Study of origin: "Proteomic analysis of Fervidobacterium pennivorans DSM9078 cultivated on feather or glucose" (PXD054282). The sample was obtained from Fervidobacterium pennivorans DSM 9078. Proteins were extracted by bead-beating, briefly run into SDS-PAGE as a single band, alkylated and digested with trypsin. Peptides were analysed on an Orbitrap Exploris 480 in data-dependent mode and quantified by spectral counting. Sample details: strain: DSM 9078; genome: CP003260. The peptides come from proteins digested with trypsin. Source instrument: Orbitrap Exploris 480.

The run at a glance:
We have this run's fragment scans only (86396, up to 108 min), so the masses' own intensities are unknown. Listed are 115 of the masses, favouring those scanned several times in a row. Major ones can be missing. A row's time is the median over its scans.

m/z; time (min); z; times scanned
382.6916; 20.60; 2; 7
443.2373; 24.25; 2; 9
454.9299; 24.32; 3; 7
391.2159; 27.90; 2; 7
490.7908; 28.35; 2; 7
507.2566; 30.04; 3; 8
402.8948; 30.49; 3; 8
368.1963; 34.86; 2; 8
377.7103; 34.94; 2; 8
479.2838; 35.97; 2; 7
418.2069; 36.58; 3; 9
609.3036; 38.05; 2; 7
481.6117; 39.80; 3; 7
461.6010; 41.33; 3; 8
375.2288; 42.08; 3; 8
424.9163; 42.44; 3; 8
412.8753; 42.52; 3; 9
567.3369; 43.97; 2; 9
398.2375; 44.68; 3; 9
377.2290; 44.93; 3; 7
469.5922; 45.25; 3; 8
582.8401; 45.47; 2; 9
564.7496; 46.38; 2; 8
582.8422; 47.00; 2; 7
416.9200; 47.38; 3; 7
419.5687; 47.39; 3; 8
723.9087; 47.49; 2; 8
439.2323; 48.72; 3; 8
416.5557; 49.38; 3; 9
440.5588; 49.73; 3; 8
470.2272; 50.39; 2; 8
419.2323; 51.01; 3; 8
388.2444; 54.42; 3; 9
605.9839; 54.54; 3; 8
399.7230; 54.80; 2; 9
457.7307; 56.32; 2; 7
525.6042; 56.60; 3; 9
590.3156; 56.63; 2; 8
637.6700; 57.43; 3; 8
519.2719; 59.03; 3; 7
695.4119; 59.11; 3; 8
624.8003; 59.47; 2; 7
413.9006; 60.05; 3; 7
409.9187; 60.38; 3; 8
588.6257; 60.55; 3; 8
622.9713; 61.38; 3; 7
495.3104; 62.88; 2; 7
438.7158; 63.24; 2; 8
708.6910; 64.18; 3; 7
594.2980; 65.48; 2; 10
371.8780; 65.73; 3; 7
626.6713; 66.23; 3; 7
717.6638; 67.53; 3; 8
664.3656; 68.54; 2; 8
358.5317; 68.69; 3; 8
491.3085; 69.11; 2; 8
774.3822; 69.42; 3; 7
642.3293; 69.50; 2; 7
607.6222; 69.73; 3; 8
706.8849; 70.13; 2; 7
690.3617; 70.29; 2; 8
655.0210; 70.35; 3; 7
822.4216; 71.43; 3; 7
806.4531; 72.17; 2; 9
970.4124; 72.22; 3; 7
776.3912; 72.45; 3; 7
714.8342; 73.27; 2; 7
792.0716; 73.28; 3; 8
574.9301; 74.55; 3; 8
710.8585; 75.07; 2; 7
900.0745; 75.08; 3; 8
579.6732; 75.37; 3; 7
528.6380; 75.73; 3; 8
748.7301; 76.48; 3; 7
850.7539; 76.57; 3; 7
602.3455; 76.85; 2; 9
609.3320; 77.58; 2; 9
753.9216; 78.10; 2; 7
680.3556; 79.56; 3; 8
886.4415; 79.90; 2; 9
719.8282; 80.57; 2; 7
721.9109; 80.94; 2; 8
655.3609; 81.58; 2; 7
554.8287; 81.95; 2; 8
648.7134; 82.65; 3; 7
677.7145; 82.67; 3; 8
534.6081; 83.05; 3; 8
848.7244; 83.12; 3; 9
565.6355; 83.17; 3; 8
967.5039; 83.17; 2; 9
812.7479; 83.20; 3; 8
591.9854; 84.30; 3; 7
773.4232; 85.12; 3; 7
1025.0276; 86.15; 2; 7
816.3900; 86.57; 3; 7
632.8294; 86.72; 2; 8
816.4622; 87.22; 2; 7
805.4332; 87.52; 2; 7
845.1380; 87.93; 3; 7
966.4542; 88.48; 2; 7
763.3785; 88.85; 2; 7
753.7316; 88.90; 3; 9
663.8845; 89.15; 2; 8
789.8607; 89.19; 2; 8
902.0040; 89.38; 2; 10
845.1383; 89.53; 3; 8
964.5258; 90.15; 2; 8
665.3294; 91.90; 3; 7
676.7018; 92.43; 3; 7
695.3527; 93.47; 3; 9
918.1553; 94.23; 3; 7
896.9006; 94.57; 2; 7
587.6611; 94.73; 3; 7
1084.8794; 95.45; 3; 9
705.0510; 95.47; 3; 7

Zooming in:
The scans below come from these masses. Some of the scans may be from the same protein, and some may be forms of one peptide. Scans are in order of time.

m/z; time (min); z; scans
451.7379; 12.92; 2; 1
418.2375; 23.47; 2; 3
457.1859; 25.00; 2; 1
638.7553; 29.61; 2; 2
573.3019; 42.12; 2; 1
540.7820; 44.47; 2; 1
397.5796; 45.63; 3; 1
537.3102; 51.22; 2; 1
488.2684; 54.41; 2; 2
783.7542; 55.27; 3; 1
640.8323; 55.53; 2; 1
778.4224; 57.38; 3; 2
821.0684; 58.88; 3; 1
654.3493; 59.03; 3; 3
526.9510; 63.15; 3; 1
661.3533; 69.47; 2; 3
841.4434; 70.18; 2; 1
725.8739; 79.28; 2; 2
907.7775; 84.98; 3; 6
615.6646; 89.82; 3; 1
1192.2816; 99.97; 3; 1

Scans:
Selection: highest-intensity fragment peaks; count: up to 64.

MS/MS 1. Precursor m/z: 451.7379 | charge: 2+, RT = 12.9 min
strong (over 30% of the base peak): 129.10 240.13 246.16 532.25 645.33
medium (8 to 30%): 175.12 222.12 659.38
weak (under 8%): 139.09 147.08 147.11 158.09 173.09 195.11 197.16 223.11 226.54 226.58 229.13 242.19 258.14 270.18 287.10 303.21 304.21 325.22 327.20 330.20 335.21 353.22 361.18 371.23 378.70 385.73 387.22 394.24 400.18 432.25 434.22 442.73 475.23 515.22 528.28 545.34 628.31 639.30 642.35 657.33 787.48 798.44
Annotated peaks: 175.12 -> y_1 +R | 246.16 -> y_2 +A | 361.18 -> y_3 +D | 475.23 -> y_4 +N | 532.25 -> y_5 +G | 645.33 -> y_6 +L | 387.22 -> y_7^2+ +K | 258.14 -> b_2 +EK | 371.23 -> b_3 +L | 657.33 -> b_6 +GND | 158.09 -> y_1-NH3 | 229.13 -> y_2-NH3 | 515.22 -> y_5-NH3 | 628.31 -> y_6-NH3 | 378.70 -> y_7-NH3^2+ | 240.13 -> b_2-H2O | 353.22 -> b_3-H2O | 639.30 -> b_6-H2O | 442.73 -> precursor-H2O^2+ | 242.19 -> KL internal | 287.10 -> GND internal | 400.18 -> LGND internal
Candidate: EKLGNDAR
Match confidence: 99%
Also possible: n/a

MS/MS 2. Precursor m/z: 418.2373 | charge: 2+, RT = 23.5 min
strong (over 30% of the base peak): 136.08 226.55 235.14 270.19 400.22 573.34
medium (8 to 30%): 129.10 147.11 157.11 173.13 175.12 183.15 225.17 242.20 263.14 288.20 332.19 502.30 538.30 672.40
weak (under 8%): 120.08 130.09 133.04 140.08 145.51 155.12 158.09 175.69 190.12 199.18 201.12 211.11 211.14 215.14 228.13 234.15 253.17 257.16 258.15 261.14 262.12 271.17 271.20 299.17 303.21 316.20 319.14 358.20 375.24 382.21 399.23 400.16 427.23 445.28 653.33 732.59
Annotated peaks: 147.11 -> y_1 +K | 332.19 -> y_3 +GQ | 445.28 -> y_4 +I | 502.30 -> y_5 +G | 573.34 -> y_6 +A | 672.40 -> y_7 +V | 263.14 -> b_2 +YV | 129.10 -> y_1-H2O | 130.09 -> y_1-NH3 | 257.16 -> y_2-H2O | 258.15 -> y_2-NH3 | 235.14 -> a_2 | 228.13 -> VAG internal | 299.17 -> IGQ internal | 136.08 -> immonium Y
Candidate: YVAGIGQK
Match confidence: 99%
Also possible: n/a

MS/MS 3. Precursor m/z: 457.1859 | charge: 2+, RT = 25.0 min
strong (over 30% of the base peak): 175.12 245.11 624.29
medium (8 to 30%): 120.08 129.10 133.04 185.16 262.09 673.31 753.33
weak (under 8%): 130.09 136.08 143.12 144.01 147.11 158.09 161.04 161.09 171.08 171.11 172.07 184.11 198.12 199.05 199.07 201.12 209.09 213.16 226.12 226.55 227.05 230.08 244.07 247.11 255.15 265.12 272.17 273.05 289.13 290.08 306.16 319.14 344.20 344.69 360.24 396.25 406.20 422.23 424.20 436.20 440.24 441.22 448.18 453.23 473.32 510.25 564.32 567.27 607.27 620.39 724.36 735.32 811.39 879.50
Annotated peaks: 175.12 -> y_1 +R | 306.16 -> y_2 +M | 453.23 -> y_3 +F | 567.27 -> y_4 +N | 624.29 -> y_5 +G | 753.33 -> y_6 +E | 290.08 -> b_2 +C[Carbamidomethyl]E | 158.09 -> y_1-NH3 | 289.13 -> y_2-NH3 | 436.20 -> y_3-NH3 | 607.27 -> y_5-NH3 | 735.32 -> y_6-H2O | 133.04 -> a_1 | 262.09 -> a_2 | 448.18 -> precursor-H2O^2+ | 319.14 -> GNF internal | 120.08 -> immonium F
Candidate: C[Carbamidomethyl]EGNFMR
Match confidence: 99%
Also possible: n/a

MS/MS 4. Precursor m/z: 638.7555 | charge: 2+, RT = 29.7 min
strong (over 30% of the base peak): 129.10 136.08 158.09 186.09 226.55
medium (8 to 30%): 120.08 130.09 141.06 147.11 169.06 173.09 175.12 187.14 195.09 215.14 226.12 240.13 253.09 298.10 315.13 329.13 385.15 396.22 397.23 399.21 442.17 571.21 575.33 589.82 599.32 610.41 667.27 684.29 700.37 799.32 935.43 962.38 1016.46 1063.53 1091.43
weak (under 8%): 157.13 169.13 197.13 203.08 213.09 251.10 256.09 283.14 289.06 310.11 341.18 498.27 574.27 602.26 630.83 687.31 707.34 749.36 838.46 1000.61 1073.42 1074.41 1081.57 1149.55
Annotated peaks: 385.15 -> y_3 +HDN | 442.17 -> y_4 +G | 571.21 -> y_5 +E | 684.29 -> y_6 +L | 799.32 -> y_7 +D | 962.38 -> y_8 +Y | 1091.43 -> y_9 +E | 186.09 -> b_2 +NA | 315.13 -> b_3 +E | 667.27 -> y_6-NH3 | 1073.42 -> y_9-H2O | 169.06 -> b_2-NH3 | 298.10 -> b_3-NH3 | 158.09 -> a_2 | 310.11 -> GHD internal | 136.08 -> immonium Y | 1074.41 -> y_9-H2O 13C
Candidate: NAEYDLEGHDN
Match confidence: 99%
Also possible: n/a

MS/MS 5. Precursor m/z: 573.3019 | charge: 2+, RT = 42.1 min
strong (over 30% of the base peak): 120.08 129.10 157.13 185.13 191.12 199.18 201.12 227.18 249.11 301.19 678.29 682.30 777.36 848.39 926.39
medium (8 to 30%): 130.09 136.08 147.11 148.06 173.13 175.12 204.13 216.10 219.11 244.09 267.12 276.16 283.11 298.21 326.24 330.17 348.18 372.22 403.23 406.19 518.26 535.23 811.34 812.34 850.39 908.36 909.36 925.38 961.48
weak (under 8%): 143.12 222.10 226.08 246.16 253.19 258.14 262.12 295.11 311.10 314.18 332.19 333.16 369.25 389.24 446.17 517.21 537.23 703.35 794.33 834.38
Annotated peaks: 147.11 -> y_1 +K | 204.13 -> y_2 +G | 332.19 -> y_3 +Q | 403.23 -> y_4 +A | 678.29 -> y_6 +C[Carbamidomethyl]D | 777.36 -> y_7 +V | 848.39 -> y_8 +A | 961.48 -> y_9 +L | 185.13 -> b_2 +AL | 298.21 -> b_3 +L | 369.25 -> b_4 +A | 129.10 -> y_1-H2O | 130.09 -> y_1-NH3 | 314.18 -> y_3-H2O | 157.13 -> a_2 | 446.17 -> AVC[Carbamidomethyl]D internal
Candidate: ALLAVC[Carbamidomethyl]DAQGK
Match confidence: 99%
Also possible: n/a
Probably mixed in: AFNEFEC[Carbamidomethyl]AR, 2+, precursor 572.25. Ions: 175.12 -> y_1 | 219.11 -> b_2 | 246.16 -> y_2 | 333.16 -> b_3 | 406.19 -> y_3 | 535.23 -> y_4 | 682.30 -> y_5 | 811.34 -> y_6 | 925.38 -> y_7

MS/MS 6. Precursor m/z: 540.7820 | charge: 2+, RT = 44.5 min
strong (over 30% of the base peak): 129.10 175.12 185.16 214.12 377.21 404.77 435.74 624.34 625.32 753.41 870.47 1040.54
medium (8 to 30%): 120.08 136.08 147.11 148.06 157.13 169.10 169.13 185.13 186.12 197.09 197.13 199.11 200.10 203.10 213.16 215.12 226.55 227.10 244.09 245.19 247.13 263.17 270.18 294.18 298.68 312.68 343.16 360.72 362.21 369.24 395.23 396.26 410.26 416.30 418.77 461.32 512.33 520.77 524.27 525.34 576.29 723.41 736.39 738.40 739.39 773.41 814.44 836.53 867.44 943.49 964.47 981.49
Annotated peaks: 147.11 -> y_1 +K | 294.18 -> y_2 +F | 395.23 -> y_3 +T | 524.27 -> y_4 +E | 625.32 -> y_5 +T | 738.40 -> y_6 +L | 867.44 -> y_7 +E | 981.49 -> y_8 +N | 214.12 -> b_2 +VN | 343.16 -> b_3 +E | 129.10 -> y_1-H2O | 964.47 -> y_8-NH3 | 197.09 -> b_2-NH3 | 186.12 -> a_2 | 120.08 -> immonium F
Candidate: VNELTETFK
Match confidence: 99%
Also possible: n/a

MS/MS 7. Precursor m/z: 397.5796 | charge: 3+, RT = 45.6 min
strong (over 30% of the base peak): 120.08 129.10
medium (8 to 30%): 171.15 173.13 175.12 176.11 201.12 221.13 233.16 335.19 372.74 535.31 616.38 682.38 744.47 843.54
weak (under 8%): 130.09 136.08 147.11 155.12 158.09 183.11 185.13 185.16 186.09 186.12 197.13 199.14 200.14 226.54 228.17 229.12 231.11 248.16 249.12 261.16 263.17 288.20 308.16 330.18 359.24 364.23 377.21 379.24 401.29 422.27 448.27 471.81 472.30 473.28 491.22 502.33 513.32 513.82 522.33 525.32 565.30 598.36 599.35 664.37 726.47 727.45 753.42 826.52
Annotated peaks: 175.12 -> y_1 +R | 288.20 -> y_2 +L | 401.29 -> y_3 +L | 502.33 -> y_4 +T | 616.38 -> y_5 +N | 744.47 -> y_6 +K | 372.74 -> y_6^2+ | 843.54 -> y_7 +V | 422.27 -> y_7^2+ | 471.81 -> y_8^2+ +V | 522.33 -> y_9^2+ +T | 249.12 -> b_2 +FT | 158.09 -> y_1-NH3 | 598.36 -> y_5-H2O | 599.35 -> y_5-NH3 | 726.47 -> y_6-H2O | 727.45 -> y_6-NH3 | 364.23 -> y_6-NH3^2+ | 826.52 -> y_7-NH3 | 513.32 -> y_9-H2O^2+ | 513.82 -> y_9-NH3^2+ | 231.11 -> b_2-H2O | 330.18 -> b_3-H2O | 221.13 -> a_2 | 171.15 -> VV-CO internal | 173.13 -> TV-CO internal | 183.11 -> TV-H2O internal | 199.14 -> VV internal | 201.12 -> TV internal | 228.17 -> VK internal | 120.08 -> immonium F
Candidate: FTVVKNTLLR
Match confidence: 99%
Also possible: n/a
Probably mixed in: LFSISTK, 2+, precursor 398.23. Ions: 147.11 -> y_1 | 248.16 -> y_2 | 261.16 -> b_2 | 335.19 -> y_3 | 448.27 -> y_4 | 535.31 -> y_5 | 682.38 -> y_6

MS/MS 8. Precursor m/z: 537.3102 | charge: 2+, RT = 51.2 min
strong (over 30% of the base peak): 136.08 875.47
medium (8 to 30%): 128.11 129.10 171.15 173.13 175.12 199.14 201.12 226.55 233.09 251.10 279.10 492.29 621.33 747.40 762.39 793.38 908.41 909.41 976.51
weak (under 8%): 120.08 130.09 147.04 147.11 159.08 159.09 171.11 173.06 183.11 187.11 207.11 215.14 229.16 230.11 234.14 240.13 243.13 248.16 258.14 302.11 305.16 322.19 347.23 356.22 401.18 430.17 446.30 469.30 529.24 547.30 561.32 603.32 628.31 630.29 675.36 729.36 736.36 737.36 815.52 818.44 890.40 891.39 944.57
Annotated peaks: 175.12 -> y_1 +R | 547.30 -> y_4 +LQM | 675.36 -> y_5 +Q | 762.39 -> y_6 +S | 199.14 -> b_2 +VV | 171.15 -> a_2
Candidate: VVISQLQMR
Match confidence: 99%
Also possible: n/a
Probably mixed in: VTGAWDVVTK, 2+, precursor 538.29. Ions: 147.11 -> y_1 | 201.12 -> b_2 | 248.16 -> y_2 | 258.14 -> b_3 | 347.23 -> y_3 | 446.30 -> y_4 | 561.32 -> y_5 | 630.29 -> b_6 | 729.36 -> b_7 | 747.40 -> y_6 | 818.44 -> y_7 | 875.47 -> y_8 | 976.51 -> y_9

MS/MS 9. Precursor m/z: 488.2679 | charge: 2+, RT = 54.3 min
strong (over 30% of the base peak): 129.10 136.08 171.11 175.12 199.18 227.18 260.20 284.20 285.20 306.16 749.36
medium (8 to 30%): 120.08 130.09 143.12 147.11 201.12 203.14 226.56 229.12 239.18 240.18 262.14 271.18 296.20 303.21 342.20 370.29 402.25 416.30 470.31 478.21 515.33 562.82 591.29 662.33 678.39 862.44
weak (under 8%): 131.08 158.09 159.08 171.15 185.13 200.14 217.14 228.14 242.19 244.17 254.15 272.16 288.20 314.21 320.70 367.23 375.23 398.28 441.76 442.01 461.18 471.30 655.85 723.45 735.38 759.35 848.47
Annotated peaks: 175.12 -> y_1 +R | 306.16 -> y_2 +M | 478.21 -> y_4 +GD | 591.29 -> y_5 +I | 662.33 -> y_6 +A | 749.36 -> y_7 +S | 862.44 -> y_8 +L | 227.18 -> b_2 +LL | 314.21 -> b_3 +S | 158.09 -> y_1-NH3 | 461.18 -> y_4-NH3 | 296.20 -> b_3-H2O | 367.23 -> b_4-H2O | 199.18 -> a_2 | 131.08 -> SA-CO internal | 143.12 -> IG-CO internal | 159.08 -> SA internal | 171.11 -> IG internal | 185.13 -> AI internal | 201.12 -> LS internal | 254.15 -> LSA-H2O internal | 272.16 -> LSA internal
Candidate: LLSAIGDMR
Match confidence: 99%
Also possible: n/a

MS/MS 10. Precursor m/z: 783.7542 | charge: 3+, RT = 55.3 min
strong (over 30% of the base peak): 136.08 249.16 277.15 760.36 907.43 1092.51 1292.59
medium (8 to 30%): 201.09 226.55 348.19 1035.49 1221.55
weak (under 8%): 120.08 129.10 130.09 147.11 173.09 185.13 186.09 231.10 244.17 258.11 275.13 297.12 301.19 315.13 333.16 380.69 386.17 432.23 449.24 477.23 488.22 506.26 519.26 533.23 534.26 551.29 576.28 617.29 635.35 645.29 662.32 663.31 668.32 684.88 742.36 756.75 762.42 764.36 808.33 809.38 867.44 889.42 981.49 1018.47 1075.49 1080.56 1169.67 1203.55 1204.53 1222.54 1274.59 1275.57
Relative to scan 6, this peptide measures about 1268.69 Da heavier. Recurring here: scan 6's y_1, y_7 and y_8.
Annotated peaks: 147.11 -> y_1 +K | 867.44 -> y_7 | 981.49 -> y_8 +N | 1080.56 -> y_9 +V | 635.35 -> b_10^2+ | 684.88 -> b_11^2+ +V | 129.10 -> y_1-H2O | 130.09 -> y_1-NH3 | 277.15 -> y_2-NH3 | 506.26 -> y_4-H2O | 762.42 -> precursor-CH4SO^3+ | 120.08 -> immonium F
Candidate: M[Oxidation]LKRPEKEQLVNELTETFK
Match confidence: 60%
Also possible: n/a

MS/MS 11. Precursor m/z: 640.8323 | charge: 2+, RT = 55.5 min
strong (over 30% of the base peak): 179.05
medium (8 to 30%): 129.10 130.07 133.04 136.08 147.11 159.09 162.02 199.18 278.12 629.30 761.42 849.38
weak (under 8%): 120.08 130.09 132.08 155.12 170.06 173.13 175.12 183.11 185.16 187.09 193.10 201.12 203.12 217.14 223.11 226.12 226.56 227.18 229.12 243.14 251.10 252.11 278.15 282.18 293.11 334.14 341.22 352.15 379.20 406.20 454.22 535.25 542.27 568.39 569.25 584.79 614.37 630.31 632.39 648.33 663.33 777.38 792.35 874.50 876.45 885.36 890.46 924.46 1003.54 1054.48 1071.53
Annotated peaks: 179.05 -> y_1 +C[Carbamidomethyl] | 278.12 -> y_2 +V | 1054.48 -> y_8 | 227.18 -> b_2 +LI | 341.22 -> b_3 +N | 761.42 -> b_6 +KYE | 874.50 -> b_7 +I | 1003.54 -> b_8 +E | 614.37 -> b_5-H2O | 199.18 -> a_2 | 201.12 -> EV-CO internal | 229.12 -> EV internal | 243.14 -> NK internal | 133.04 -> immonium C(cam) | 136.08 -> immonium Y
Candidate: LINKYEIEVC[Carbamidomethyl]
Match confidence: 99%
Also possible: n/a

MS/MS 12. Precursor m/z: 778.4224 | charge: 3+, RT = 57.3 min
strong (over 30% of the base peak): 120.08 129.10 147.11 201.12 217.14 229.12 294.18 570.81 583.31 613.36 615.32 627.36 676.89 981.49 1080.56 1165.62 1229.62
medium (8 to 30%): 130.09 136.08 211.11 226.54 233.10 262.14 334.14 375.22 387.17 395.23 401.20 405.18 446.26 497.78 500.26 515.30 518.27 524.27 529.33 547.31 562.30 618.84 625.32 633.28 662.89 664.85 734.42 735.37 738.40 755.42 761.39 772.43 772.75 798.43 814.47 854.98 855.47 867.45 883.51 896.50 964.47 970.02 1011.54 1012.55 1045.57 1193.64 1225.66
Compared with scan 6, this peptide measures about 1252.70 Da heavier. Shared peaks include scan 6's y_1, y_2, y_3, y_4, y_5, y_6, y_7 and y_8.
Annotated peaks: 147.11 -> y_1 +K | 294.18 -> y_2 +F | 395.23 -> y_3 +T | 524.27 -> y_4 +E | 625.32 -> y_5 +T | 738.40 -> y_6 +L | 867.45 -> y_7 +E | 981.49 -> y_8 +N | 1080.56 -> y_9 +V | 1193.64 -> y_10 +L | 529.33 -> b_4 | 755.42 -> b_6 +PE | 883.51 -> b_7 +K | 1012.55 -> b_8 +E | 570.81 -> b_9^2+ +Q | 627.36 -> b_10^2+ +L | 676.89 -> b_11^2+ +V | 798.43 -> b_13^2+ +NE | 854.98 -> b_14^2+ +L | 970.02 -> b_16^2+ +TE | 129.10 -> y_1-H2O | 130.09 -> y_1-NH3 | 497.78 -> b_8-H2O^2+ | 562.30 -> b_9-NH3^2+ | 618.84 -> b_10-NH3^2+ | 896.50 -> b_15-H2O^2+ | 1011.54 -> b_17-H2O^2+ | 217.14 -> a_2 | 772.75 -> precursor-NH3^3+ | 120.08 -> immonium F
Candidate: MLKRPEKEQLVNELTETFK
Match confidence: 99%
Also possible: n/a

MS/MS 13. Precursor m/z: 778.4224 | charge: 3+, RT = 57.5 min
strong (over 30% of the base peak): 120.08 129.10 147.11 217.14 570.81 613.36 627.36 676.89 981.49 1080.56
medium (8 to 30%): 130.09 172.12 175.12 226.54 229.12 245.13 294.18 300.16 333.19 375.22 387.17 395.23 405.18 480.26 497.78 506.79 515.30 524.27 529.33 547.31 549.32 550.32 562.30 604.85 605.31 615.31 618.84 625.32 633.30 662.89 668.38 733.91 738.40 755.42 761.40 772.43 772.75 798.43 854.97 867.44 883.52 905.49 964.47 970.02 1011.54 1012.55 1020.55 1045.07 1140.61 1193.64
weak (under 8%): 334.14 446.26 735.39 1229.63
Same precursor as scan 12 and at about the same time. Shared peaks include scan 12's y_3, y_4, y_5, y_6, y_7, y_8, y_9 and y_10.
Annotated peaks: 147.11 -> y_1 +K | 294.18 -> y_2 +F | 395.23 -> y_3 +T | 524.27 -> y_4 +E | 625.32 -> y_5 +T | 738.40 -> y_6 +L | 867.44 -> y_7 +E | 981.49 -> y_8 +N | 1080.56 -> y_9 +V | 1193.64 -> y_10 +L | 1045.07 -> y_17^2+ | 245.13 -> b_2 +ML | 529.33 -> b_4 +KR | 755.42 -> b_6 +PE | 883.52 -> b_7 +K | 1012.55 -> b_8 +E | 506.79 -> b_8^2+ | 1140.61 -> b_9 +Q | 570.81 -> b_9^2+ | 627.36 -> b_10^2+ +L | 676.89 -> b_11^2+ +V | 733.91 -> b_12^2+ +N | 798.43 -> b_13^2+ +E | 854.97 -> b_14^2+ +L | 905.49 -> b_15^2+ +T | 970.02 -> b_16^2+ +E | 1020.55 -> b_17^2+ +T | 129.10 -> y_1-H2O | 130.09 -> y_1-NH3 | 964.47 -> y_8-NH3 | 497.78 -> b_8-H2O^2+ | 562.30 -> b_9-NH3^2+ | 618.84 -> b_10-NH3^2+ | 1011.54 -> b_17-H2O^2+ | 217.14 -> a_2 | 772.75 -> precursor-NH3^3+ | 120.08 -> immonium F
Candidate: MLKRPEKEQLVNELTETFK
Match confidence: 99%
Also possible: n/a

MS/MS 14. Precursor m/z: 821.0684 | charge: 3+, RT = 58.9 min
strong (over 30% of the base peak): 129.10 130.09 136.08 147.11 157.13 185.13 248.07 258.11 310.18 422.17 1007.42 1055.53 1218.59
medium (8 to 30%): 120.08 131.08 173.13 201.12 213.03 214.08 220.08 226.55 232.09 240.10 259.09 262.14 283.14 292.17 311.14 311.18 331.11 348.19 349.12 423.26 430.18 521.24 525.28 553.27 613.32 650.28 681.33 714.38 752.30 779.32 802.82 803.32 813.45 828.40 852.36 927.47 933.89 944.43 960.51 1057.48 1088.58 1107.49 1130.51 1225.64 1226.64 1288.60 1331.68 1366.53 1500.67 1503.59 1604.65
Annotated peaks: 147.11 -> y_1 +K | 423.26 -> y_3 +YI | 944.43 -> y_7 | 1130.51 -> y_8 +W | 1288.60 -> y_10 +GT | 1500.67 -> y_12 +PD | 185.13 -> b_2 +AL | 1331.68 -> b_12 | 129.10 -> y_1-H2O | 130.09 -> y_1-NH3 | 157.13 -> a_2 | 136.08 -> immonium Y
Candidate: ALEEVYKKPDGTWDENYYIK
Match confidence: 85%
Also possible: n/a
Probably mixed in: SC[Carbamidomethyl]TVFYVTHDEDEVEEVC[Carbamidomethyl]DK, 3+, precursor 821.01. Ions: 248.07 -> b_2 | 262.14 -> y_2 | 349.12 -> b_3 | 422.17 -> y_3 | 521.24 -> y_4 | 650.28 -> y_5 | 779.32 -> y_6 | 1366.53 -> y_11 | 1503.59 -> y_12

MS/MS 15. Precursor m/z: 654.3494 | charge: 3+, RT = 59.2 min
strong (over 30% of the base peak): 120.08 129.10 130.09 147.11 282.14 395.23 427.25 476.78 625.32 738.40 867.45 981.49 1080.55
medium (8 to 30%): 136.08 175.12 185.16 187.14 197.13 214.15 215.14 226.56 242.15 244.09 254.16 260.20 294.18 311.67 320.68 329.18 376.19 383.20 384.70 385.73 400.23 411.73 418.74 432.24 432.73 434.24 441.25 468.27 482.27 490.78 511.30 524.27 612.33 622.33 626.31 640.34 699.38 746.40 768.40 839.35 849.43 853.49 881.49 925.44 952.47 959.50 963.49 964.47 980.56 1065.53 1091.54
Compared with scan 12, the neutral mass is about 372.22 Da lighter. The peaks in common include scan 12's y_2, y_3, y_4, y_5, y_6, y_7, y_8 and y_9. Moved by the same mass, divided by the ion's charge: scan 12's b_6 to 383.20 (b_3 here), b_7 to 511.30 (b_4 here), b_8 to 640.34 (b_5 here), b_9^2+ to 384.70 (b_6^2+ here), b_10^2+ to 441.25 (b_7^2+ here).
Annotated peaks: 147.11 -> y_1 +K | 294.18 -> y_2 +F | 395.23 -> y_3 +T | 524.27 -> y_4 +E | 625.32 -> y_5 +T | 738.40 -> y_6 +L | 867.45 -> y_7 +E | 981.49 -> y_8 +N | 1080.55 -> y_9 +V | 254.16 -> b_2 +RP | 383.20 -> b_3 +E | 511.30 -> b_4 +K | 640.34 -> b_5 +E | 320.68 -> b_5^2+ | 768.40 -> b_6 +Q | 384.70 -> b_6^2+ | 881.49 -> b_7 +L | 441.25 -> b_7^2+ | 980.56 -> b_8 +V | 490.78 -> b_8^2+ | 612.33 -> b_10^2+ +NE | 129.10 -> y_1-H2O | 130.09 -> y_1-NH3 | 849.43 -> y_7-H2O | 964.47 -> y_8-NH3 | 622.33 -> b_5-H2O | 311.67 -> b_5-H2O^2+ | 376.19 -> b_6-NH3^2+ | 432.24 -> b_7-H2O^2+ | 432.73 -> b_7-NH3^2+ | 482.27 -> b_8-NH3^2+ | 853.49 -> a_7 | 187.14 -> LT-CO internal | 197.13 -> LT-H2O internal | 214.15 -> QL-CO internal | 215.14 -> LT internal | 242.15 -> QL internal | 244.09 -> NE internal | 120.08 -> immonium F
Candidate: RPEKEQLVNELTETFK
Match confidence: 99%
Also possible: n/a

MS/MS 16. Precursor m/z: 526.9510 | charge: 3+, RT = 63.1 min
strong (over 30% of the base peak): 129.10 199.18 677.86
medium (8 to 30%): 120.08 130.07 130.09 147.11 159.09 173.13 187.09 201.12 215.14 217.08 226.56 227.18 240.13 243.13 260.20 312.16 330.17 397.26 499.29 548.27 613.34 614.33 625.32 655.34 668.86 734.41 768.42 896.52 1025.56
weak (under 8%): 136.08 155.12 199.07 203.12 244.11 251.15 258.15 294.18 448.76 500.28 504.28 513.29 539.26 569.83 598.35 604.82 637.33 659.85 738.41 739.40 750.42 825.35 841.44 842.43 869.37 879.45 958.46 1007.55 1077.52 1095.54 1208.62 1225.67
Compared with scan 15, this peptide measures about 382.20 Da lighter. The peaks in common include scan 15's y_1, y_2, y_5 and y_6. Moved by the same mass: scan 15's b_5 to 258.15 (b_2 here), b_7 to 499.29 (b_4 here), b_8 to 598.35 (b_5 here).
Annotated peaks: 147.11 -> y_1 +K | 294.18 -> y_2 +F | 625.32 -> y_5 +TET | 738.41 -> y_6 +L | 258.15 -> b_2 +KE | 499.29 -> b_4 +QL | 598.35 -> b_5 +V | 841.44 -> b_7 +NE | 129.10 -> y_1-H2O | 130.09 -> y_1-NH3 | 240.13 -> b_2-H2O | 120.08 -> immonium F
Candidate: KEQLVNELTETFK
Match confidence: 90%
Also possible: n/a

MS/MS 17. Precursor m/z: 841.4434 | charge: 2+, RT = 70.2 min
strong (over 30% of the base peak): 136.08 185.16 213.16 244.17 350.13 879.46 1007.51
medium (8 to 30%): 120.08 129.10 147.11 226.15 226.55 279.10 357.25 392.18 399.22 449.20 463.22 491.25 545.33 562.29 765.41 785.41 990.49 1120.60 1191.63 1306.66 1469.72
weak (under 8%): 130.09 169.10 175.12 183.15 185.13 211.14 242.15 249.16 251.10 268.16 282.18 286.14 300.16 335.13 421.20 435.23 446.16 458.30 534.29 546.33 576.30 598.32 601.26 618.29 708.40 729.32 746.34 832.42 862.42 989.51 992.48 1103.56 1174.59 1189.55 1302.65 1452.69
Annotated peaks: 147.11 -> y_1 +K | 244.17 -> y_2 +P | 357.25 -> y_3 +L | 458.30 -> y_4 +T | 545.33 -> y_5 +S | 708.40 -> y_6 +Y | 765.41 -> y_7 +G | 879.46 -> y_8 +N | 1007.51 -> y_9 +Q | 1120.60 -> y_10 +L | 1191.63 -> y_11 +A | 1306.66 -> y_12 +D | 1469.72 -> y_13 +Y | 213.16 -> b_2 +VI | 491.25 -> b_4 +YD | 562.29 -> b_5 +A | 129.10 -> y_1-H2O | 130.09 -> y_1-NH3 | 226.15 -> y_2-H2O | 862.42 -> y_8-NH3 | 989.51 -> y_9-H2O | 990.49 -> y_9-NH3 | 1103.56 -> y_10-NH3 | 1452.69 -> y_13-NH3 | 185.16 -> a_2 | 534.29 -> a_5 | 183.15 -> LP-CO internal | 185.13 -> AL internal | 211.14 -> LP internal | 242.15 -> LQ internal | 251.10 -> YS internal | 279.10 -> YD internal | 300.16 -> DAL internal | 335.13 -> NGY internal | 350.13 -> YDA internal | 392.18 -> IYD internal | 399.22 -> STLP internal | 463.22 -> IYDA internal | 136.08 -> immonium Y
Candidate: VIYDALQNGYSTLPK
Match confidence: 99%
Also possible: n/a

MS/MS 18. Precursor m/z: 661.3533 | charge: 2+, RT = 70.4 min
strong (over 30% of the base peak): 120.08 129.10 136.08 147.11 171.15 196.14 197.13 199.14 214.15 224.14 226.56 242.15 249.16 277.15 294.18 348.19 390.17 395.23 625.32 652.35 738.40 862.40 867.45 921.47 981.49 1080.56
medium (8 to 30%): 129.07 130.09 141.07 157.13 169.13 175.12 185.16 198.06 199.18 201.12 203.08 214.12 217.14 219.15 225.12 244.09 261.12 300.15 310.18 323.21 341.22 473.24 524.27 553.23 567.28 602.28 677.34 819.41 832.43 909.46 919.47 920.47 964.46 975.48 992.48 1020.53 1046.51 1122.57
Compared with scan 6, the neutral mass is about 241.14 Da heavier. The peaks in common include scan 6's y_1, y_2, y_3, y_4, y_5, y_6, y_7 and y_8.
Annotated peaks: 147.11 -> y_1 +K | 294.18 -> y_2 +F | 395.23 -> y_3 +T | 524.27 -> y_4 +E | 625.32 -> y_5 +T | 738.40 -> y_6 +L | 867.45 -> y_7 +E | 981.49 -> y_8 +N | 1080.56 -> y_9 +V | 242.15 -> b_2 +QL | 341.22 -> b_3 +V | 129.10 -> y_1-H2O | 130.09 -> y_1-NH3 | 277.15 -> y_2-NH3 | 964.46 -> y_8-NH3 | 224.14 -> b_2-H2O | 225.12 -> b_2-NH3 | 323.21 -> b_3-H2O | 567.28 -> b_5-NH3 | 909.46 -> b_8-H2O | 214.15 -> a_2 | 652.35 -> precursor-H2O^2+ | 214.12 -> VN internal | 244.09 -> NE internal | 120.08 -> immonium F
Candidate: QLVNELTETFK
Match confidence: 99%
Also possible: n/a

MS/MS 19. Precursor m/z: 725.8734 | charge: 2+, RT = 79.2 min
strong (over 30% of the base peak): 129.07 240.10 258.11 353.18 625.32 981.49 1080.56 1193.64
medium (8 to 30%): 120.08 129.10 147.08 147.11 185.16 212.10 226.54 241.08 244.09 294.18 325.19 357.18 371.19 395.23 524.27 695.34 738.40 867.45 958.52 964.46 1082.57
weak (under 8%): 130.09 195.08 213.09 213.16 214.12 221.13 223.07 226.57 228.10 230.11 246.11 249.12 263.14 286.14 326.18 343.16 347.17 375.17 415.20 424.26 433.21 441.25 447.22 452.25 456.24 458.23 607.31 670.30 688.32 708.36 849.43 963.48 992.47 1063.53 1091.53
Against scan 16, this peptide measures about 128.10 Da lighter. Recurring here: scan 16's y_1, y_2, y_5 and y_6. Shifted by that mass: that scan's b_4 to 371.19 (b_3 here).
Annotated peaks: 147.11 -> y_1 +K | 294.18 -> y_2 +F | 395.23 -> y_3 +T | 524.27 -> y_4 +E | 625.32 -> y_5 +T | 738.40 -> y_6 +L | 867.45 -> y_7 +E | 981.49 -> y_8 +N | 1080.56 -> y_9 +V | 1193.64 -> y_10 +L | 258.11 -> b_2 +EQ | 371.19 -> b_3 +L | 129.10 -> y_1-H2O | 130.09 -> y_1-NH3 | 607.31 -> y_5-H2O | 849.43 -> y_7-H2O | 963.48 -> y_8-H2O | 964.46 -> y_8-NH3 | 1063.53 -> y_9-NH3 | 240.10 -> b_2-H2O | 353.18 -> b_3-H2O | 452.25 -> b_4-H2O | 695.34 -> b_6-H2O | 230.11 -> a_2 | 185.16 -> LV-CO internal | 213.16 -> LV internal | 214.12 -> VN internal | 221.13 -> TF-CO internal | 244.09 -> NE internal | 249.12 -> TF internal | 343.16 -> VNE internal | 357.18 -> NEL internal | 456.24 -> LVNE internal | 458.23 -> NELT internal | 120.08 -> immonium F
Candidate: EQLVNELTETFK
Match confidence: 99%
Also possible: n/a

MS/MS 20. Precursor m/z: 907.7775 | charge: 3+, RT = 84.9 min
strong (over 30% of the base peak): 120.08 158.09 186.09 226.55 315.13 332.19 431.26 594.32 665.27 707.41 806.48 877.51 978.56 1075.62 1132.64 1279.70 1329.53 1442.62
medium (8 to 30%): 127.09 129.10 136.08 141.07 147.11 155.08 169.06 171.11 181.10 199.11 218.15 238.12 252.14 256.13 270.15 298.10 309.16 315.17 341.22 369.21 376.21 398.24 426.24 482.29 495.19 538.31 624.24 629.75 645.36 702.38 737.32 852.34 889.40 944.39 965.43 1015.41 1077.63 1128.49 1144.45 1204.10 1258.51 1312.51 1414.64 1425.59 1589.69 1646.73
Annotated peaks: 147.11 -> y_1 +K | 218.15 -> y_2 +A | 332.19 -> y_3 +N | 431.26 -> y_4 +V | 594.32 -> y_5 +Y | 707.41 -> y_6 +L | 806.48 -> y_7 +V | 877.51 -> y_8 +A | 978.56 -> y_9 +T | 1075.62 -> y_10 +P | 538.31 -> y_10^2+ | 1132.64 -> y_11 +G | 1279.70 -> y_12 +F | 1204.10 -> y_22^2+ | 186.09 -> b_2 +NA | 315.13 -> b_3 +E | 1144.45 -> b_10 | 1258.51 -> b_11 +N | 629.75 -> b_11^2+ | 1329.53 -> b_12 +A | 665.27 -> b_12^2+ | 1442.62 -> b_13 +L | 1589.69 -> b_14 +F | 129.10 -> y_1-H2O | 315.17 -> y_3-NH3 | 169.06 -> b_2-NH3 | 298.10 -> b_3-NH3 | 1312.51 -> b_12-NH3 | 1425.59 -> b_13-NH3 | 158.09 -> a_2 | 127.09 -> GP-CO internal | 155.08 -> GP internal | 171.11 -> AV internal | 181.10 -> PT-H2O internal | 199.11 -> PT internal | 238.12 -> GPT-H2O internal | 252.14 -> PTA-H2O internal | 256.13 -> GPT internal | 270.15 -> PTA internal | 369.21 -> PTAV internal | 645.36 -> PTAVLY internal | 120.08 -> immonium F | 136.08 -> immonium Y
Candidate: NAEYDLEGHDNALFGPTAVLYVNAK
Match confidence: 99%
Also possible: n/a

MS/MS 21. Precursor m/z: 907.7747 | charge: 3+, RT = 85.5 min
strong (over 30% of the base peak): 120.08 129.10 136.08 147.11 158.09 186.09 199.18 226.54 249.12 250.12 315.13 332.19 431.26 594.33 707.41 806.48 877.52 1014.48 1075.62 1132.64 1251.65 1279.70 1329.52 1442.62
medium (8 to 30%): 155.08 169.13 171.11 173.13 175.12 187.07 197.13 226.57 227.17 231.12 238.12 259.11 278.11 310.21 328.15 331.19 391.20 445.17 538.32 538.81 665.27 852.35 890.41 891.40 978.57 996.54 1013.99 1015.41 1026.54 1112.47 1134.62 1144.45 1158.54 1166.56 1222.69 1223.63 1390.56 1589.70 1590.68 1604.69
Same precursor as scan 20. The peaks in common include that scan's y_6, y_7, y_8, y_9, y_10, y_10^2+, y_11 and y_12.
Annotated peaks: 147.11 -> y_1 +K | 332.19 -> y_3 +NA | 431.26 -> y_4 +V | 594.33 -> y_5 +Y | 707.41 -> y_6 +L | 806.48 -> y_7 +V | 877.52 -> y_8 +A | 978.57 -> y_9 +T | 1075.62 -> y_10 +P | 538.32 -> y_10^2+ | 1132.64 -> y_11 +G | 1279.70 -> y_12 +F | 186.09 -> b_2 +NA | 315.13 -> b_3 +E | 1144.45 -> b_10 | 1329.52 -> b_12 +NA | 665.27 -> b_12^2+ | 1442.62 -> b_13 +L | 1589.70 -> b_14 +F | 129.10 -> y_1-H2O | 158.09 -> a_2 | 155.08 -> GP internal | 171.11 -> AV internal | 187.07 -> EG internal | 120.08 -> immonium F | 136.08 -> immonium Y
Candidate: NAEYDLEGHDNALFGPTAVLYVNAK
Match confidence: 99%
Also possible: n/a

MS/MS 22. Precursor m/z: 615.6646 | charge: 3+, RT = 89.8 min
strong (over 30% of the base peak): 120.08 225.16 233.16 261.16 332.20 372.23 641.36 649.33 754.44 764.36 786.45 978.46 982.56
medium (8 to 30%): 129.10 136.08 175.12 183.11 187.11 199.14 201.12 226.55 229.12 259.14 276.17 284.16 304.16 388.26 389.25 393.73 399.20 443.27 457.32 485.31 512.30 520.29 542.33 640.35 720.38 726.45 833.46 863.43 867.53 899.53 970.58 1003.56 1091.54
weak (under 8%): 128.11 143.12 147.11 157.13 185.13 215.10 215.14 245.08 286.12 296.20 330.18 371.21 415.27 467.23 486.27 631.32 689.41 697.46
Annotated peaks: 175.12 -> y_1 +R | 276.17 -> y_2 +T | 389.25 -> y_3 +L | 520.29 -> y_4 +M | 649.33 -> y_5 +E | 764.36 -> y_6 +D | 863.43 -> y_7 +V | 978.46 -> y_8 +D | 1091.54 -> y_9 +L | 641.36 -> b_5 | 754.44 -> b_6 +I | 867.53 -> b_7 +L | 982.56 -> b_8 +D | 259.14 -> y_2-NH3 | 372.23 -> y_3-NH3 | 631.32 -> y_5-H2O | 726.45 -> a_6
Candidate: LRELEILDVDEMLTR
Match confidence: 99%
Also possible: n/a
Probably mixed in: FLALPGMILQK, 2+, precursor 615.87. Ions: 147.11 -> y_1 | 261.16 -> b_2 | 332.20 -> b_3 | 388.26 -> y_3 | 542.33 -> b_5 | 786.45 -> y_7 | 899.53 -> y_8 | 970.58 -> y_9

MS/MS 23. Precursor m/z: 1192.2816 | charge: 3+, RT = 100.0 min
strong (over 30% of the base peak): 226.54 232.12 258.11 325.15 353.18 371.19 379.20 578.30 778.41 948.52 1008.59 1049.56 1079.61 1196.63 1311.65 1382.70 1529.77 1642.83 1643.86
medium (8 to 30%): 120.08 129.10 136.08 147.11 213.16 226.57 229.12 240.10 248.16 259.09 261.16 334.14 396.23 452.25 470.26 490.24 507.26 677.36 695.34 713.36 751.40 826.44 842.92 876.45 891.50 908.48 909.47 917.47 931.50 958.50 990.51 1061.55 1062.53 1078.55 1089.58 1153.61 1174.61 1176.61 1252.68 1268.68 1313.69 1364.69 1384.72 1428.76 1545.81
Relative to scan 19, the neutral mass is about 2124.09 Da heavier. Recurring here: that scan's b_2, b_3 and y_1.
Annotated peaks: 147.11 -> y_1 +K | 248.16 -> y_2 +T | 379.20 -> y_3 +M | 507.26 -> y_4 +Q | 578.30 -> y_5 +A | 677.36 -> y_6 +V | 778.41 -> y_7 +T | 891.50 -> y_8 +L | 948.52 -> y_9 +G | 1049.56 -> y_10 +T | 1196.63 -> y_11 +F | 1311.65 -> y_12 +D | 1382.70 -> y_13 +A | 1529.77 -> y_14 +F | 1642.83 -> y_15 +L | 258.11 -> b_2 +EQ | 371.19 -> b_3 +L | 470.26 -> b_4 +V | 826.44 -> b_7 +NEL | 917.47 -> b_16^2+ | 129.10 -> y_1-H2O | 931.50 -> y_9-NH3 | 1364.69 -> y_13-H2O | 240.10 -> b_2-H2O | 353.18 -> b_3-H2O | 452.25 -> b_4-H2O | 695.34 -> b_6-H2O | 909.47 -> b_8-H2O | 213.16 -> LV internal | 261.16 -> LF internal | 334.14 -> FAD internal | 120.08 -> immonium F
Candidate: EQLVNELTETFKNSSLVLFADFTGLTVAQMTK
Match confidence: 99%
Also possible: n/a

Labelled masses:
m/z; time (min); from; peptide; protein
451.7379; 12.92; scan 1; EKLGNDAR; rplJ
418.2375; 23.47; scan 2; YVAGIGQK; GAF domain-containing protein (H9UED4)
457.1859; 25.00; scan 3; C[Carbamidomethyl]EGNFMR; GAF domain-containing protein (H9UED4)
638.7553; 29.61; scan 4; NAEYDLEGHDN; rplJ
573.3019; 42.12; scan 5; ALLAVC[Carbamidomethyl]DAQGK; GAF domain-containing protein (H9UED4)
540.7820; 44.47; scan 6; VNELTETFK; rplJ
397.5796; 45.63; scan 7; FTVVKNTLLR; rplJ
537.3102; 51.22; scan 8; VVISQLQMR; GAF domain-containing protein (H9UED4)
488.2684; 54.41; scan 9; LLSAIGDMR; GAF domain-containing protein (H9UED4)
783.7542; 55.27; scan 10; M[Oxidation]LKRPEKEQLVNELTETFK (uncertain); rplJ, if the peptide is right
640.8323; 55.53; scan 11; LINKYEIEVC[Carbamidomethyl]; GAF domain-containing protein (H9UED4)
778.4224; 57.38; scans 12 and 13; MLKRPEKEQLVNELTETFK; rplJ
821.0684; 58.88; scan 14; ALEEVYKKPDGTWDENYYIK; GAF domain-containing protein (H9UED4)
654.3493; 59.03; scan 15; RPEKEQLVNELTETFK; rplJ
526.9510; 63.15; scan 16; KEQLVNELTETFK; rplJ
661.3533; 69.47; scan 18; QLVNELTETFK; rplJ
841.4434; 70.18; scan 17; VIYDALQNGYSTLPK; GAF domain-containing protein (H9UED4)
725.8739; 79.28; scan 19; EQLVNELTETFK; rplJ
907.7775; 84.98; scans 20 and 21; NAEYDLEGHDNALFGPTAVLYVNAK; rplJ
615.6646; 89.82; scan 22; LRELEILDVDEMLTR; GAF domain-containing protein (H9UED4)
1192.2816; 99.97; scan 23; EQLVNELTETFKNSSLVLFADFTGLTVAQMTK; rplJ

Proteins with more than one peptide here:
- Scans 1, 4, 6, 7, 12, 13, 15, 16, 18, 19, 20, 21 and 23: 11 peptides of Large ribosomal subunit protein uL10 (rplJ, H9UF11). These scans cover residues 1-39, 46-63 and 68-92 of its 182 residues. Scan 10 may belong here too.
- Scans 2, 3, 5, 8, 9, 11, 14, 17 and 22: 9 peptides of GAF domain-containing protein (Ferpe_1826, H9UED4). These scans cover residues 132-149, 164-178, 197-211, 224-238, 304-323, 377-387 and 394-403 of its 403 residues.